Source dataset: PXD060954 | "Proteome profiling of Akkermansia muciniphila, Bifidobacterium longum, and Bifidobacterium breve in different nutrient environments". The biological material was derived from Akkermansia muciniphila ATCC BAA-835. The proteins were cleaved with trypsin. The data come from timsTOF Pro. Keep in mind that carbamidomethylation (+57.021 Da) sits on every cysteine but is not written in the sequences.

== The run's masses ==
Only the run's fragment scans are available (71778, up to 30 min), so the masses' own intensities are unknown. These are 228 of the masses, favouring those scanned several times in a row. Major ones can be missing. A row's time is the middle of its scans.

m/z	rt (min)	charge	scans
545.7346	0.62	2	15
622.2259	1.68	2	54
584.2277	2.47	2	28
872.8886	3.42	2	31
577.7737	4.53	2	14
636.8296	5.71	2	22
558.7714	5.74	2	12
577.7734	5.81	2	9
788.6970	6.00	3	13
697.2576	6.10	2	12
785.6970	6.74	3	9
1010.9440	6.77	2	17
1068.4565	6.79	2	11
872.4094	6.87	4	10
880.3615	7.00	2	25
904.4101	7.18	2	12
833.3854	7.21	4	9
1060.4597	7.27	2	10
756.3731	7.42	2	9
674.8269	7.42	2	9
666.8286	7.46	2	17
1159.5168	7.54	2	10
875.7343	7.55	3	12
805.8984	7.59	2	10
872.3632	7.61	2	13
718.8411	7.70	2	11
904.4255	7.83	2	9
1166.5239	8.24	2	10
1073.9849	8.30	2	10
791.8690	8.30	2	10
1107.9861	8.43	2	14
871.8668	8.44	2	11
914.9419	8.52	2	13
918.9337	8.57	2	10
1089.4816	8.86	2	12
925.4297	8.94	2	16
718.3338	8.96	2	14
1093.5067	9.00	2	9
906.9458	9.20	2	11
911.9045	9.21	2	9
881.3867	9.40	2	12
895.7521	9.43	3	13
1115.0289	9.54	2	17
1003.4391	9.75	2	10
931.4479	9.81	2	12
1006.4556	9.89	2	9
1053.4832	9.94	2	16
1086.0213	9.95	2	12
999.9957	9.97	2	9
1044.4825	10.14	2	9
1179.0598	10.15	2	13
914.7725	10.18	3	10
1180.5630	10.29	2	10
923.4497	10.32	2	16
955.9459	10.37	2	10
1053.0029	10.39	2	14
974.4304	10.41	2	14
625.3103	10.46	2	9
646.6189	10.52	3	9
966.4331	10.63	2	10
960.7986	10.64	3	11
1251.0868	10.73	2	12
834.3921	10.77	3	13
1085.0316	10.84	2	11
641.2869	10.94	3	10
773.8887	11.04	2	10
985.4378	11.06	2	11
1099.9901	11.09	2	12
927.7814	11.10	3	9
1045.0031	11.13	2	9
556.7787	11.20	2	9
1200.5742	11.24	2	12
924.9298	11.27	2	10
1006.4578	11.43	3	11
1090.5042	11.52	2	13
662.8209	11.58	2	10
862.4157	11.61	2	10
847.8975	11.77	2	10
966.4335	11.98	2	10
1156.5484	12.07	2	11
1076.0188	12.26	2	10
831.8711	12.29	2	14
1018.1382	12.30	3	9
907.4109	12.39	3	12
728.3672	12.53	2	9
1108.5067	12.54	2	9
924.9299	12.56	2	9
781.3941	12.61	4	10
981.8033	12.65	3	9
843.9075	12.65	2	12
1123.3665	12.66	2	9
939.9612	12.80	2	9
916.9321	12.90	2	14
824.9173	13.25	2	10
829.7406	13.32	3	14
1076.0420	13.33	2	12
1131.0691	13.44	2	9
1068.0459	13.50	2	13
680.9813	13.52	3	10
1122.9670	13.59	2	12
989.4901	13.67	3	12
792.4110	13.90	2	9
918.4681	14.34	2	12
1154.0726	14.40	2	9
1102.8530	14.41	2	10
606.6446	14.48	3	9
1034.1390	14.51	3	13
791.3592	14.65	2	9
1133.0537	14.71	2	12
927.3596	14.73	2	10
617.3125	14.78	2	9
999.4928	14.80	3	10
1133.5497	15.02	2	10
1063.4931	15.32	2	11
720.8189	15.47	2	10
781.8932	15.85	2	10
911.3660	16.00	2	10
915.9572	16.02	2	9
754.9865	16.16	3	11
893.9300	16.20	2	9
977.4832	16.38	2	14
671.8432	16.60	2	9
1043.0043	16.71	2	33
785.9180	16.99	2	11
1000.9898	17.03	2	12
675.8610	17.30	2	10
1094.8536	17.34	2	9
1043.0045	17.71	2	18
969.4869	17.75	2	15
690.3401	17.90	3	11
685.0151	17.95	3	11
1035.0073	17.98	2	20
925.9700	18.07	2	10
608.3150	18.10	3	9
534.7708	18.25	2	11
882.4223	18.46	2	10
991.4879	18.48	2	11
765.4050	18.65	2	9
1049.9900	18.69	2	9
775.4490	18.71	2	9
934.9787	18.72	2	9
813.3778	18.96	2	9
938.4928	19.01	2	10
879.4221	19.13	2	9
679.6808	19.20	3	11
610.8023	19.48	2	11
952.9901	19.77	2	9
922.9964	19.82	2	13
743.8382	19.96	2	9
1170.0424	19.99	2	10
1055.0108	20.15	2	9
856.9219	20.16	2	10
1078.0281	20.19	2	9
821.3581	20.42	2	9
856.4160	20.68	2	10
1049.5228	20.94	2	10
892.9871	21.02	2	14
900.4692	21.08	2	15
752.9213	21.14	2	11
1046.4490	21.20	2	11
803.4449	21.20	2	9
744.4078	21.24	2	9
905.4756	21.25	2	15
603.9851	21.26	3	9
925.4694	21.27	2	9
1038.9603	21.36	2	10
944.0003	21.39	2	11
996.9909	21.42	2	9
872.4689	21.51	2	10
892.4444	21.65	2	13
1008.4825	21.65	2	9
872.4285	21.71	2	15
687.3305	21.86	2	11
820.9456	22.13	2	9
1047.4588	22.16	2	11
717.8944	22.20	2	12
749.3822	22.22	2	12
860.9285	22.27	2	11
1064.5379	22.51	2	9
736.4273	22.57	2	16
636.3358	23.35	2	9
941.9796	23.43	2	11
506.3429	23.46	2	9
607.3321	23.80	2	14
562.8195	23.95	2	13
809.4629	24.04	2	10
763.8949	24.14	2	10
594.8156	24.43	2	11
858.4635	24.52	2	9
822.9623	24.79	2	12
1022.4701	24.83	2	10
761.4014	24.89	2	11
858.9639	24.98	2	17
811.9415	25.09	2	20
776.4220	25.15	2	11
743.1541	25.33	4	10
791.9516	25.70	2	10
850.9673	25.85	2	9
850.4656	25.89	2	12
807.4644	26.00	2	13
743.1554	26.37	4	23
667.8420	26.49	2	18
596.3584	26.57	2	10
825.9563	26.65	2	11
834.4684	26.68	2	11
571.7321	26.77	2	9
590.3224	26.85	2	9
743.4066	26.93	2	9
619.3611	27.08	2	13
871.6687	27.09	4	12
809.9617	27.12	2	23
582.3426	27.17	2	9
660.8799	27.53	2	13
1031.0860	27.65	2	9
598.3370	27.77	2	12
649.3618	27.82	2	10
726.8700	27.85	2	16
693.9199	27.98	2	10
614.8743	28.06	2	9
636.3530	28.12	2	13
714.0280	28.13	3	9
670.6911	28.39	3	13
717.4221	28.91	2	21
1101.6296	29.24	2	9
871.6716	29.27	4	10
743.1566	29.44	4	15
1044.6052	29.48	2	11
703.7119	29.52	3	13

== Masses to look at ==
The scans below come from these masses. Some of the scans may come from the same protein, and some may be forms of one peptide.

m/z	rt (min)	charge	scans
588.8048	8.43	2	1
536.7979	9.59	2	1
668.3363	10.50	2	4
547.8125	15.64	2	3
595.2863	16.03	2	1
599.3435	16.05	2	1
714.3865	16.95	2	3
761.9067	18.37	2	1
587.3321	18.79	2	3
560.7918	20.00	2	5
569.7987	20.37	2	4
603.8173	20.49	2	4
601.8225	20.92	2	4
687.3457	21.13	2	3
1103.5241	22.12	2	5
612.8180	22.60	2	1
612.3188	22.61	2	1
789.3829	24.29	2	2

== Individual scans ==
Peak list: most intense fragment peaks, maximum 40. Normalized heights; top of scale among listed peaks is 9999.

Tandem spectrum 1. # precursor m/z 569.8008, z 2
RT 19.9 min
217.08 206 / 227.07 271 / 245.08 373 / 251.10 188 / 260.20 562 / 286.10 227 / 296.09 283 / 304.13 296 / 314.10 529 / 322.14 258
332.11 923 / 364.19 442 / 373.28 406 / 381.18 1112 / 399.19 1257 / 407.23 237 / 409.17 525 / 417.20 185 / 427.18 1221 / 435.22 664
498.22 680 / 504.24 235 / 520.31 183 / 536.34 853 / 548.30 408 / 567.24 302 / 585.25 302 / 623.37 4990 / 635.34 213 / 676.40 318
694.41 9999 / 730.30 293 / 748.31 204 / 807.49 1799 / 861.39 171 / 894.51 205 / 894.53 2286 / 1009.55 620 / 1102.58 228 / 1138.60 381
Marked peaks: 260.20 -> y2 +LK, 373.28 -> y3 +I, 536.34 -> y4 +Y, 623.37 -> y5 +S, 694.41 -> y6 +A, 807.49 -> y7 +L, 894.53 -> y8 +S, 1009.55 -> y9 +D, 245.08 -> b2 +ED, 332.11 -> b3 +S, 676.40 -> y6-H2O, 227.07 -> b2-H2O, 314.10 -> b3-H2O, 427.18 -> b4-H2O, 498.22 -> b5-H2O, 585.25 -> b6-H2O, 748.31 -> b7-H2O, 861.39 -> b8-H2O, 217.08 -> a2, 1138.60 -> precursor, 251.10 -> SY internal, 304.13 -> ASY-H2O internal, 322.14 -> ASY internal, 364.19 -> SYI internal, 435.22 -> LASY internal
Assignment: EDSLASYILK
Estimated confidence: leaning, 75%
Other contenders: EDSLASYLLK (doubtful, 20%)
The sequence fits with Ile and with Leu.

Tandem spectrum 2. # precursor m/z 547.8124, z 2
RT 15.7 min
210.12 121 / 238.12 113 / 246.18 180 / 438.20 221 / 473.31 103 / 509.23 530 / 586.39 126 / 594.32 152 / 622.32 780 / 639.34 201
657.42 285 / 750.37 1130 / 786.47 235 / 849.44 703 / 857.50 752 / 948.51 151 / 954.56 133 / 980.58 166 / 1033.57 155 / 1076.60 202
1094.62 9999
Marked peaks: none
Assignment: none found

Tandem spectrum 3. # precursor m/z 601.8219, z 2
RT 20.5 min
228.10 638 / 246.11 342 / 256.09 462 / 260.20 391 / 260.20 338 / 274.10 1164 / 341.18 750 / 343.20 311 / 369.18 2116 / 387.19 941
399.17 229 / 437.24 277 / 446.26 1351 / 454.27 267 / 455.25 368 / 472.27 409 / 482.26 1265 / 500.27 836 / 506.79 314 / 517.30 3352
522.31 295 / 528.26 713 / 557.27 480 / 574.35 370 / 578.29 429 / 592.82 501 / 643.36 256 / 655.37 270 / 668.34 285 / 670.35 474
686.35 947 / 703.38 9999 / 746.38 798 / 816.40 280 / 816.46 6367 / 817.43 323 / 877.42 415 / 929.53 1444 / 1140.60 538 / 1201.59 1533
Marked peaks: 260.20 -> y2 +IK, 446.26 -> y4 +GE, 517.30 -> y5 +A, 703.38 -> y6 +W, 816.46 -> y7 +L, 929.53 -> y8 +L, 274.10 -> b3 +DGT, 387.19 -> b4 +L, 500.27 -> b5 +L, 686.35 -> b6 +W, 506.79 -> y9-H2O²⁺, 256.09 -> b3-H2O, 369.18 -> b4-H2O, 482.26 -> b5-H2O, 668.34 -> b6-H2O, 246.11 -> a3, 472.27 -> a5, 592.82 -> precursor-H2O²⁺
Assignment: DGTLLWAGEIK
Estimated confidence: confident, 99%

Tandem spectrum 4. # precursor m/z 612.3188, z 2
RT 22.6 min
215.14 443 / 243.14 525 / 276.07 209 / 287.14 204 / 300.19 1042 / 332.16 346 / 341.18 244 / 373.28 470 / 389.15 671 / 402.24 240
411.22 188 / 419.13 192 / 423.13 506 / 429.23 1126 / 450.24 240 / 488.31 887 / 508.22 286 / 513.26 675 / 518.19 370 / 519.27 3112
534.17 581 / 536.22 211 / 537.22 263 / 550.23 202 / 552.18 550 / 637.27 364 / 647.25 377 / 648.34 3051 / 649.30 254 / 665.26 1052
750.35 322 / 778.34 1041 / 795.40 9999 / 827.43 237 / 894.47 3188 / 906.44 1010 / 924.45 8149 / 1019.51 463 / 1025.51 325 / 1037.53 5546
Marked peaks: 373.28 -> y3 +LLK, 488.31 -> y4 +D, 648.34 -> y5 +C, 795.40 -> y6 +F, 924.45 -> y7 +E, 1037.53 -> y8 +I, 519.27 -> y8²⁺, 300.19 -> b3 +SVI, 429.23 -> b4 +E, 906.44 -> y7-H2O, 411.22 -> b4-H2O, 215.14 -> IE-CO internal, 243.14 -> IE internal, 276.07 -> CD internal, 389.15 -> CDL internal, 423.13 -> FCD internal, 550.23 -> IEFC internal, 552.18 -> EFCD internal
Assignment: SVIEFCDLLK
Estimated confidence: confident, 99%
Probably mixed in: SLMPSFITAMK (2+, m/z 613.32): 332.16 -> b3, 450.24 -> y4, 894.47 -> y8, 1025.51 -> y9

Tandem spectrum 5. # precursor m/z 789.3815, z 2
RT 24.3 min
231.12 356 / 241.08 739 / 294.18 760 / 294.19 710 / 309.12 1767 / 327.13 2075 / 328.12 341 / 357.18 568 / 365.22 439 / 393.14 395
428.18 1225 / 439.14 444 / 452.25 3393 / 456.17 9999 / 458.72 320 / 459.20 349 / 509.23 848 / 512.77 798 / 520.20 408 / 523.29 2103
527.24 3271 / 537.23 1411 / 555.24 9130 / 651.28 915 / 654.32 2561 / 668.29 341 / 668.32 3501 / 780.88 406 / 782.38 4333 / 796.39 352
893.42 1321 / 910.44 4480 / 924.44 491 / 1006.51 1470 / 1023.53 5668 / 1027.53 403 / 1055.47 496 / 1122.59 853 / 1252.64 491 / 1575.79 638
Marked peaks: none
Assignment: not identified

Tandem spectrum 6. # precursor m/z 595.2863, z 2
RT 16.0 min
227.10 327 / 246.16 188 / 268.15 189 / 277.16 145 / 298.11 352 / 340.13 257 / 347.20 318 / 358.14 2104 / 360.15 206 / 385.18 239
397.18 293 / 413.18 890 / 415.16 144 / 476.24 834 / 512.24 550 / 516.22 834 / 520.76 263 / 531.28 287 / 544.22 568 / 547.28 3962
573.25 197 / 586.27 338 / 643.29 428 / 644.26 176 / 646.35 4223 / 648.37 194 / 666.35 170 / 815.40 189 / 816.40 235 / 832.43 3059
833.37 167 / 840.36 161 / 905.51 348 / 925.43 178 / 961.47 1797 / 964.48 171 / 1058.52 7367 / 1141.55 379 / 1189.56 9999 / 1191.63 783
Marked peaks: 246.16 -> y2 +AR, 347.20 -> y3 +T, 476.24 -> y4 +E, 547.28 -> y5 +A, 646.35 -> y6 +V, 832.43 -> y7 +W, 961.47 -> y8 +E, 1058.52 -> y9 +P, 358.14 -> b3 +MPE, 544.22 -> b4 +W, 643.29 -> b5 +V, 815.40 -> y7-NH3, 520.76 -> y9-H2O²⁺, 340.13 -> b3-H2O, 516.22 -> a4, 586.27 -> precursor-H2O²⁺, 1189.56 -> precursor, 413.18 -> PEW internal, 512.24 -> PEWV internal
Assignment: MPEWVAETAR
Estimated confidence: confident, 99%

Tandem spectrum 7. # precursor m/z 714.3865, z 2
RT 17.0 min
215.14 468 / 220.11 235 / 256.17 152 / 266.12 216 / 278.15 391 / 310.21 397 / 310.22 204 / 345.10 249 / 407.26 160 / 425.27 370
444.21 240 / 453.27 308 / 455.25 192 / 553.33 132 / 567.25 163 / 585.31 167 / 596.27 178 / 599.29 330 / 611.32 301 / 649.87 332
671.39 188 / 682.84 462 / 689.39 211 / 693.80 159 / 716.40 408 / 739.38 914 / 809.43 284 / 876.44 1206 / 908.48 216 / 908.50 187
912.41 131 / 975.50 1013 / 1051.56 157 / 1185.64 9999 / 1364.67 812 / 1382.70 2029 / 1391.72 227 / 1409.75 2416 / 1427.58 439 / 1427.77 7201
Marked peaks: 278.15 -> y2 +MK, 611.32 -> y5 +YAV, 739.38 -> y6 +Q, 876.44 -> y7 +H, 975.50 -> y8 +V, 1185.64 -> y10 +PL, 649.87 -> y11²⁺ +L, 453.27 -> b4, 689.39 -> b6 +VH, 1051.56 -> b9 +QYA, 671.39 -> b6-H2O, 215.14 -> a2, 425.27 -> a4, 1427.77 -> precursor, 266.12 -> HQ internal
Assignment: ELPLVHQYAVMK
Estimated confidence: confident, 99%

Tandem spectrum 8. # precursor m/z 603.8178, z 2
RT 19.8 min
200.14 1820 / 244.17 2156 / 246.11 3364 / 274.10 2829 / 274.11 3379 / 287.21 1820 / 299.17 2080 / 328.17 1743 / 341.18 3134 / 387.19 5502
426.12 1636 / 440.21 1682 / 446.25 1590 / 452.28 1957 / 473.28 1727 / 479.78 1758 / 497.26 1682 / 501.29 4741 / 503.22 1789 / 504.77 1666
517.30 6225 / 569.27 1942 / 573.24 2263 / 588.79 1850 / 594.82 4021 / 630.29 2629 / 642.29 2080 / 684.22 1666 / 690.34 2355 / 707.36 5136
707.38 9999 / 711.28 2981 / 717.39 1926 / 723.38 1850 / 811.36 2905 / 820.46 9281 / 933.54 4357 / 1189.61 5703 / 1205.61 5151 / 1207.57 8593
Marked peaks: 517.30 -> y5, 707.38 -> y6 +W(kyn), 820.46 -> y7 +L, 933.54 -> y8 +L, 274.11 -> b3 +DGT, 387.19 -> b4 +L, 690.34 -> b6 +LW(kyn), 246.11 -> a3, 594.82 -> precursor-H2O²⁺
Assignment: DGTLLW(kyn)AGEIK
Estimated confidence: tentative, 40%
Other contenders: something else (tentative, 60%)

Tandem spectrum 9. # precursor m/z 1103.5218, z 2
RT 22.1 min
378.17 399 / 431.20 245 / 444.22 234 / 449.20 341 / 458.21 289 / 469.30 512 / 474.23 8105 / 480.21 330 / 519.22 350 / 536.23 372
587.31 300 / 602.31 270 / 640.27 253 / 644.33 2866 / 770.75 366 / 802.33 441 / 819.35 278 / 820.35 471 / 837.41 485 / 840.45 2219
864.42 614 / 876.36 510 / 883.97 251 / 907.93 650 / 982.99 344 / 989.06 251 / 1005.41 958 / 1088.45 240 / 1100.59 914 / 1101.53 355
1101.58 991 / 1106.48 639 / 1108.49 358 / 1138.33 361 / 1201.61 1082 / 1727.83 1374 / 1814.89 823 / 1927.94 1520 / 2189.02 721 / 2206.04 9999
Marked peaks: 474.23 -> y4, 587.31 -> y5 +I, 644.33 -> y6 +G, 840.45 -> y8 +PV, 1100.59 -> y10 +PY, 1201.61 -> y11 +T, 1727.83 -> y16, 864.42 -> y16²⁺, 1814.89 -> y17 +S, 907.93 -> y17²⁺, 1927.94 -> y18 +L, 536.23 -> b5, 819.35 -> b8 +PEG, 1005.41 -> b9 +W, 1106.48 -> b10 +T, 1088.45 -> b10-H2O, 2206.04 -> precursor
Assignment: DYLSGPEGWTPYPVGIPSDR
Estimated confidence: confident, 99%

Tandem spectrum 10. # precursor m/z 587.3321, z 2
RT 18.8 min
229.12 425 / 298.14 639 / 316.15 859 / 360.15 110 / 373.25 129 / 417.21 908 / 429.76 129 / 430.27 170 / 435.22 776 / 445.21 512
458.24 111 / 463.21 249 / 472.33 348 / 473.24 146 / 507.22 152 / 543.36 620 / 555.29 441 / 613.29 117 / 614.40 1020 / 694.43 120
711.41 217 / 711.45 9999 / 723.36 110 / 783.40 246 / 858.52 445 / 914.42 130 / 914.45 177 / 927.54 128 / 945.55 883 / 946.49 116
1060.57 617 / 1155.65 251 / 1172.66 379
Marked peaks: 373.25 -> y3 +VVR, 472.33 -> y4 +V, 543.36 -> y5 +A, 614.40 -> y6 +A, 711.45 -> y7 +P, 858.52 -> y8 +F, 429.76 -> y8²⁺, 945.55 -> y9 +S, 1060.57 -> y10 +D, 229.12 -> b2 +LD, 316.15 -> b3 +S, 463.21 -> b4 +F, 694.43 -> y7-NH3, 927.54 -> y9-H2O, 298.14 -> b3-H2O, 445.21 -> b4-H2O, 783.40 -> b8-H2O, 435.22 -> a4
Assignment: LDSFPAAVVVR
Estimated confidence: confident, 99%

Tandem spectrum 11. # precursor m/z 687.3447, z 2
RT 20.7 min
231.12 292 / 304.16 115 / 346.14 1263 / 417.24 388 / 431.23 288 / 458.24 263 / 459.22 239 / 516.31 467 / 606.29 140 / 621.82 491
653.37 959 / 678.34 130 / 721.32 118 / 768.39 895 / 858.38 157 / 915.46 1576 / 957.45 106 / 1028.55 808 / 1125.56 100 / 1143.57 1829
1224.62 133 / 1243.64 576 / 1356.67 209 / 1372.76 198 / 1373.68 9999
Marked peaks: 304.16 -> y2 +ER, 417.24 -> y3 +L, 516.31 -> y4 +V, 653.37 -> y5 +H, 768.39 -> y6 +D, 915.46 -> y7 +F, 458.24 -> y7²⁺, 1028.55 -> y8 +I, 1143.57 -> y9 +D, 621.82 -> y10²⁺ +V, 231.12 -> b2 +MV, 346.14 -> b3 +D, 459.22 -> b4 +I, 606.29 -> b5 +F, 721.32 -> b6 +D, 858.38 -> b7 +H, 957.45 -> b8 +V, 1125.56 -> y9-H2O, 431.23 -> a4, 678.34 -> precursor-H2O²⁺, 1373.68 -> precursor
Assignment: MVDIFDHVLER
Estimated confidence: confident, 99%

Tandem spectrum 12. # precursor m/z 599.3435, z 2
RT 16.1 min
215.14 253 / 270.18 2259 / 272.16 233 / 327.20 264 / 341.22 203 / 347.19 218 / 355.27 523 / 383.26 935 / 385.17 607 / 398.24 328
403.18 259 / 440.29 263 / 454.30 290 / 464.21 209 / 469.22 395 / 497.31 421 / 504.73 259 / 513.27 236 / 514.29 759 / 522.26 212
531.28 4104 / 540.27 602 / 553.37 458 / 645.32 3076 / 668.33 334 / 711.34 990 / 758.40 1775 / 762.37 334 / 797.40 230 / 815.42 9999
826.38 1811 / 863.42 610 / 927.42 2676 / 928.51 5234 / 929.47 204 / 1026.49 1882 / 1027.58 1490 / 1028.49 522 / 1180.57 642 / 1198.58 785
Marked peaks: 347.19 -> y3 +AEK, 531.28 -> y5 +PS, 645.32 -> y6 +N, 758.40 -> y7 +L, 815.42 -> y8 +G, 928.51 -> y9 +L, 1027.58 -> y10 +V, 514.29 -> y10²⁺, 270.18 -> b3 +AVV, 383.26 -> b4 +L, 440.29 -> b5 +G, 553.37 -> b6 +L, 513.27 -> y5-H2O, 355.27 -> a4, 385.17 -> PSAE internal, 398.24 -> LGLN internal
Assignment: AVVLGLNPSAEK
Estimated confidence: confident, 99%
Probably mixed in: TAVTDIEM(ox)FR (2+, m/z 599.79): 272.16 -> b3, 469.22 -> y3, 711.34 -> y5, 826.38 -> y6, 927.42 -> y7, 1026.49 -> y8

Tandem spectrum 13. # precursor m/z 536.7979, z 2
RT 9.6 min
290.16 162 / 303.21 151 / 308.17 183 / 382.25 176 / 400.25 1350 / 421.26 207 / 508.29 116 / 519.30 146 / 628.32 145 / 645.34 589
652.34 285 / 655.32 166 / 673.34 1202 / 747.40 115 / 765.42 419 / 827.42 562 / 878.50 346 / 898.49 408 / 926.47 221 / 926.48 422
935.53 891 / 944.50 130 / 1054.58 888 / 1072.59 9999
Marked peaks: 400.25 -> y4, 652.34 -> y6 +DH, 765.42 -> y7 +L, 878.50 -> y8 +L, 935.53 -> y9 +G, 308.17 -> b3 +HGL, 421.26 -> b4 +L, 673.34 -> b6 +DH, 827.42 -> b8 +PG, 926.48 -> b9 +V, 382.25 -> y4-H2O, 747.40 -> y7-H2O, 290.16 -> b3-H2O, 655.32 -> b6-H2O, 645.34 -> a6, 898.49 -> a9, 1072.59 -> precursor
Assignment: HGLLDHPGVK
Estimated confidence: confident, 99%

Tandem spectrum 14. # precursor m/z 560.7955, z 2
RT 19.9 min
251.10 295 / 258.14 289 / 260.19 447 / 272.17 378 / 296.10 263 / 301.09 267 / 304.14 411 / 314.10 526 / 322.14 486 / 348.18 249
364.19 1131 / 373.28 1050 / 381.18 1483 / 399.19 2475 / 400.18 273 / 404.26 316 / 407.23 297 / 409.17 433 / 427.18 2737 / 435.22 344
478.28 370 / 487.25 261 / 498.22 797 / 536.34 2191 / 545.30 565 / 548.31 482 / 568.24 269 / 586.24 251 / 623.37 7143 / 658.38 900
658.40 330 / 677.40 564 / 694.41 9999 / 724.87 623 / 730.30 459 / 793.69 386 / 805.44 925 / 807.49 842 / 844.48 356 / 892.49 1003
Marked peaks: 260.19 -> y2 +LK, 373.28 -> y3 +I, 536.34 -> y4 +Y, 623.37 -> y5 +S, 694.41 -> y6 +A, 807.49 -> y7 +L, 404.26 -> y7²⁺, 314.10 -> b3 +(pyro)-EDS, 427.18 -> b4 +L, 498.22 -> b5 +A, 409.17 -> b4-H2O, 730.30 -> b7-H2O, 399.19 -> a4, 251.10 -> SY internal, 322.14 -> ASY internal, 435.22 -> LASY internal
Assignment: (pyro)-EDSLASYILK
Estimated confidence: leaning, 65%
Other contenders: (pyro)-EDSLASYLLK (doubtful, 5%); something else (doubtful, 30%)
The sequence fits with Ile and with Leu.

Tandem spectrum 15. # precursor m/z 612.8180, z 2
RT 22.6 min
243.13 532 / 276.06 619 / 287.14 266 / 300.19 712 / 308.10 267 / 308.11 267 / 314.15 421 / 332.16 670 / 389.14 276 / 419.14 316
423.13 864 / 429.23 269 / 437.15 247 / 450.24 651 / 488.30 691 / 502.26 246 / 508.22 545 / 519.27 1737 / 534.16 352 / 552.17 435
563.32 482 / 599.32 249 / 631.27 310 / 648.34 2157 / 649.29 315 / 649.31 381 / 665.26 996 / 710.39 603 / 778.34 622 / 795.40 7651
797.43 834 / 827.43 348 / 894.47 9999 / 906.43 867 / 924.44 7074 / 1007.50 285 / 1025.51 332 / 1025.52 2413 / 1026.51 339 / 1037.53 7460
Marked peaks: 488.30 -> y4, 648.34 -> y5 +C, 795.40 -> y6 +F, 924.44 -> y7 +E, 1037.53 -> y8 +I, 519.27 -> y8²⁺, 300.19 -> b3 +SVI, 429.23 -> b4 +E, 906.43 -> y7-H2O, 243.13 -> IE internal, 276.06 -> CD internal, 308.10 -> FC internal, 419.14 -> EFC-H2O internal, 423.13 -> FCD internal, 437.15 -> EFC internal, 552.17 -> EFCD internal
Assignment: SVIEFCDLLK picked at isotope +1
Estimated confidence: confident, 99%

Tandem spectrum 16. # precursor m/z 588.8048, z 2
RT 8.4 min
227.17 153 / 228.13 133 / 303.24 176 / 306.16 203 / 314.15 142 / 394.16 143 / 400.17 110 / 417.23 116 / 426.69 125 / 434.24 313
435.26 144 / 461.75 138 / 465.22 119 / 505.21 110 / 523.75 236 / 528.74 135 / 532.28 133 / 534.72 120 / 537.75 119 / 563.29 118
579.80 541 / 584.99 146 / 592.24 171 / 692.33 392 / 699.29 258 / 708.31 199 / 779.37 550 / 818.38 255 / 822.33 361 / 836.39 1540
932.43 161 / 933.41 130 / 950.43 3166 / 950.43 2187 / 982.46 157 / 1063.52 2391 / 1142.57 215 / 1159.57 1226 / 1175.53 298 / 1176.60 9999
Marked peaks: 563.29 -> y4, 692.33 -> y5 +E, 779.37 -> y6 +S, 836.39 -> y7 +G, 950.43 -> y8 +N, 1063.52 -> y9 +L, 227.17 -> b2 +IL, 417.23 -> y3-NH3, 818.38 -> y7-H2O, 932.43 -> y8-H2O, 933.41 -> y8-NH3, 523.75 -> y9-NH3²⁺, 579.80 -> precursor-H2O²⁺, 1176.60 -> precursor
Assignment: ILNGSEEMRK
Estimated confidence: confident, 99%

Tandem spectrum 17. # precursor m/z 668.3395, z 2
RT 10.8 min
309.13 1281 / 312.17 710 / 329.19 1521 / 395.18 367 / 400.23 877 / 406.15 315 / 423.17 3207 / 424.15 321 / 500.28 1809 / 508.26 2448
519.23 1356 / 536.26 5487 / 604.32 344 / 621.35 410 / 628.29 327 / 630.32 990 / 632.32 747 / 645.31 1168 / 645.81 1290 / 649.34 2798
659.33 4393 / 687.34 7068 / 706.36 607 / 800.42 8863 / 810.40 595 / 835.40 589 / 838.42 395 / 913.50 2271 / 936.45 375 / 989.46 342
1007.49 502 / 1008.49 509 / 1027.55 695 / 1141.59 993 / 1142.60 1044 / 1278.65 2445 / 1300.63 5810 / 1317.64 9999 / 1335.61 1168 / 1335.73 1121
Marked peaks: 329.19 -> y3 +PGR, 400.23 -> y4 +A, 630.32 -> y6 +ET, 687.34 -> y7 +G, 800.42 -> y8 +L, 913.50 -> y9 +I, 1027.55 -> y10 +N, 1141.59 -> y11 +N, 1278.65 -> y12 +H, 309.13 -> b3 +GHN, 423.17 -> b4 +N, 536.26 -> b5 +I, 649.34 -> b6 +L, 706.36 -> b7 +G, 835.40 -> b8 +E, 936.45 -> b9 +T, 1007.49 -> b10 +A, 312.17 -> y3-NH3, 406.15 -> b4-NH3, 519.23 -> b5-NH3, 632.32 -> b6-NH3, 989.46 -> b10-H2O, 395.18 -> a4, 508.26 -> a5, 621.35 -> a6, 659.33 -> precursor-H2O²⁺, 1142.60 -> y11 13C
Assignment: GHNNILGETAPGR
Estimated confidence: confident, 99%

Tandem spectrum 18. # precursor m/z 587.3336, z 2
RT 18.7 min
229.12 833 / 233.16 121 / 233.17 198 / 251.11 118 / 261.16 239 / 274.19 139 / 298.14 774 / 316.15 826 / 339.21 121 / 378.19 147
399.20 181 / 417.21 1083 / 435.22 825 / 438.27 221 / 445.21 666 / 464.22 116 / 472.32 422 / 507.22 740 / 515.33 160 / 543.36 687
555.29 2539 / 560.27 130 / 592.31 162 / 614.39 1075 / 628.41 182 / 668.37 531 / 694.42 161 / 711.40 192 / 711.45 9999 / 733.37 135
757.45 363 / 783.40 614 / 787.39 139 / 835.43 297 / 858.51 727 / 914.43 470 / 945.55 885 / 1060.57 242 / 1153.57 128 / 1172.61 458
The same precursor as scan 10 and at about the same time. The peaks in common include that scan's b3, y4, y5, y6, y7, y8, y9 and y10.
Marked peaks: 472.32 -> y4, 543.36 -> y5 +A, 614.39 -> y6 +A, 711.45 -> y7 +P, 858.51 -> y8 +F, 945.55 -> y9 +S, 1060.57 -> y10 +D, 229.12 -> b2 +LD, 316.15 -> b3 +S, 560.27 -> b5 +FP, 694.42 -> y7-NH3, 298.14 -> b3-H2O, 445.21 -> b4-H2O, 783.40 -> b8-H2O, 438.27 -> PAAVV internal
Assignment: LDSFPAAVVVR
Estimated confidence: confident, 99%
Probably mixed in: FLMDIPPADR (2+, m/z 587.80): 261.16 -> b2, 507.22 -> b4, 555.29 -> y5, 668.37 -> y6, 914.43 -> y8

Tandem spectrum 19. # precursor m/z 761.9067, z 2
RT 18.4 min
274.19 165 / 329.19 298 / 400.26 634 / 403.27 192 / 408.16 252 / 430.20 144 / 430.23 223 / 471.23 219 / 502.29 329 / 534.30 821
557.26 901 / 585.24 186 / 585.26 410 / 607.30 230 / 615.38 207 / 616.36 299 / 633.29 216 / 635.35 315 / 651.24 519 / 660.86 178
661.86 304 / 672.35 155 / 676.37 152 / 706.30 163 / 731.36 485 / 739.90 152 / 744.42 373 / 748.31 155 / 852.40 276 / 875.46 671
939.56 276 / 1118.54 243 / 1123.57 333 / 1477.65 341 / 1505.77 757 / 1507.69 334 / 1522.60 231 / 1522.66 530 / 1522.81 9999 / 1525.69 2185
Marked peaks: 400.26 -> y4, 585.26 -> b4, 852.40 -> b7 +PGL, 1123.57 -> b10 +TGL, 557.26 -> a4, 1522.81 -> precursor
Assignment: WFNHPGLTGLPVGK
Estimated confidence: tentative, 60%
Other contenders: something else (tentative, 40%)

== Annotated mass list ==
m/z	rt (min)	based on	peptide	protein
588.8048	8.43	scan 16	ILNGSEEMRK	Redoxin domain protein (B2UMF4)
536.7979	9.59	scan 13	HGLLDHPGVK	Redoxin domain protein (B2UMF4)
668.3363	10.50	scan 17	GHNNILGETAPGR	Redoxin domain protein (B2UMF4)
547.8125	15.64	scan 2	unlabelled	-
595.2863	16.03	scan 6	MPEWVAETAR	Redoxin domain protein (B2UMF4)
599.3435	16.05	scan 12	AVVLGLNPSAEK	Redoxin domain protein (B2UMF4)
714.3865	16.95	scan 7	ELPLVHQYAVMK	Redoxin domain protein (B2UMF4)
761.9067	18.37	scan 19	WFNHPGLTGLPVGK (uncertain)	Redoxin domain protein (B2UMF4), if the peptide is right
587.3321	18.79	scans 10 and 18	LDSFPAAVVVR	Redoxin domain protein (B2UMF4)
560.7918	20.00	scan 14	(pyro)-EDSLASYILK (uncertain)	Redoxin domain protein (B2UMF4), if the peptide is right
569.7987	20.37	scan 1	EDSLASYILK (I or L uncertain)	Redoxin domain protein (B2UMF4)
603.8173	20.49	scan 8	DGTLLW(kyn)AGEIK (only a guess)	Redoxin domain protein (B2UMF4), if the peptide is right
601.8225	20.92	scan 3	DGTLLWAGEIK	Redoxin domain protein (B2UMF4)
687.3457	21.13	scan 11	MVDIFDHVLER	Redoxin domain protein (B2UMF4)
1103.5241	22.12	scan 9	DYLSGPEGWTPYPVGIPSDR	Redoxin domain protein (B2UMF4)
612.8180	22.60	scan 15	SVIEFCDLLK picked at isotope +1	Redoxin domain protein (B2UMF4)
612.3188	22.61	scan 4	SVIEFCDLLK	Redoxin domain protein (B2UMF4)
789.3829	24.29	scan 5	unlabelled	-

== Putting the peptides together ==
- Scans 1, 3, 4, 6, 7, 9, 10, 11, 12, 13, 15, 16, 17 and 18: 12 peptides of Redoxin domain protein (Amuc_0260, B2UMF4). These scans cover residues 435-447, 456-477, 481-532, 534-543, 623-633, 637-656 and 711-722 of its 730 residues. Scans 8, 14 and 19 may belong here too.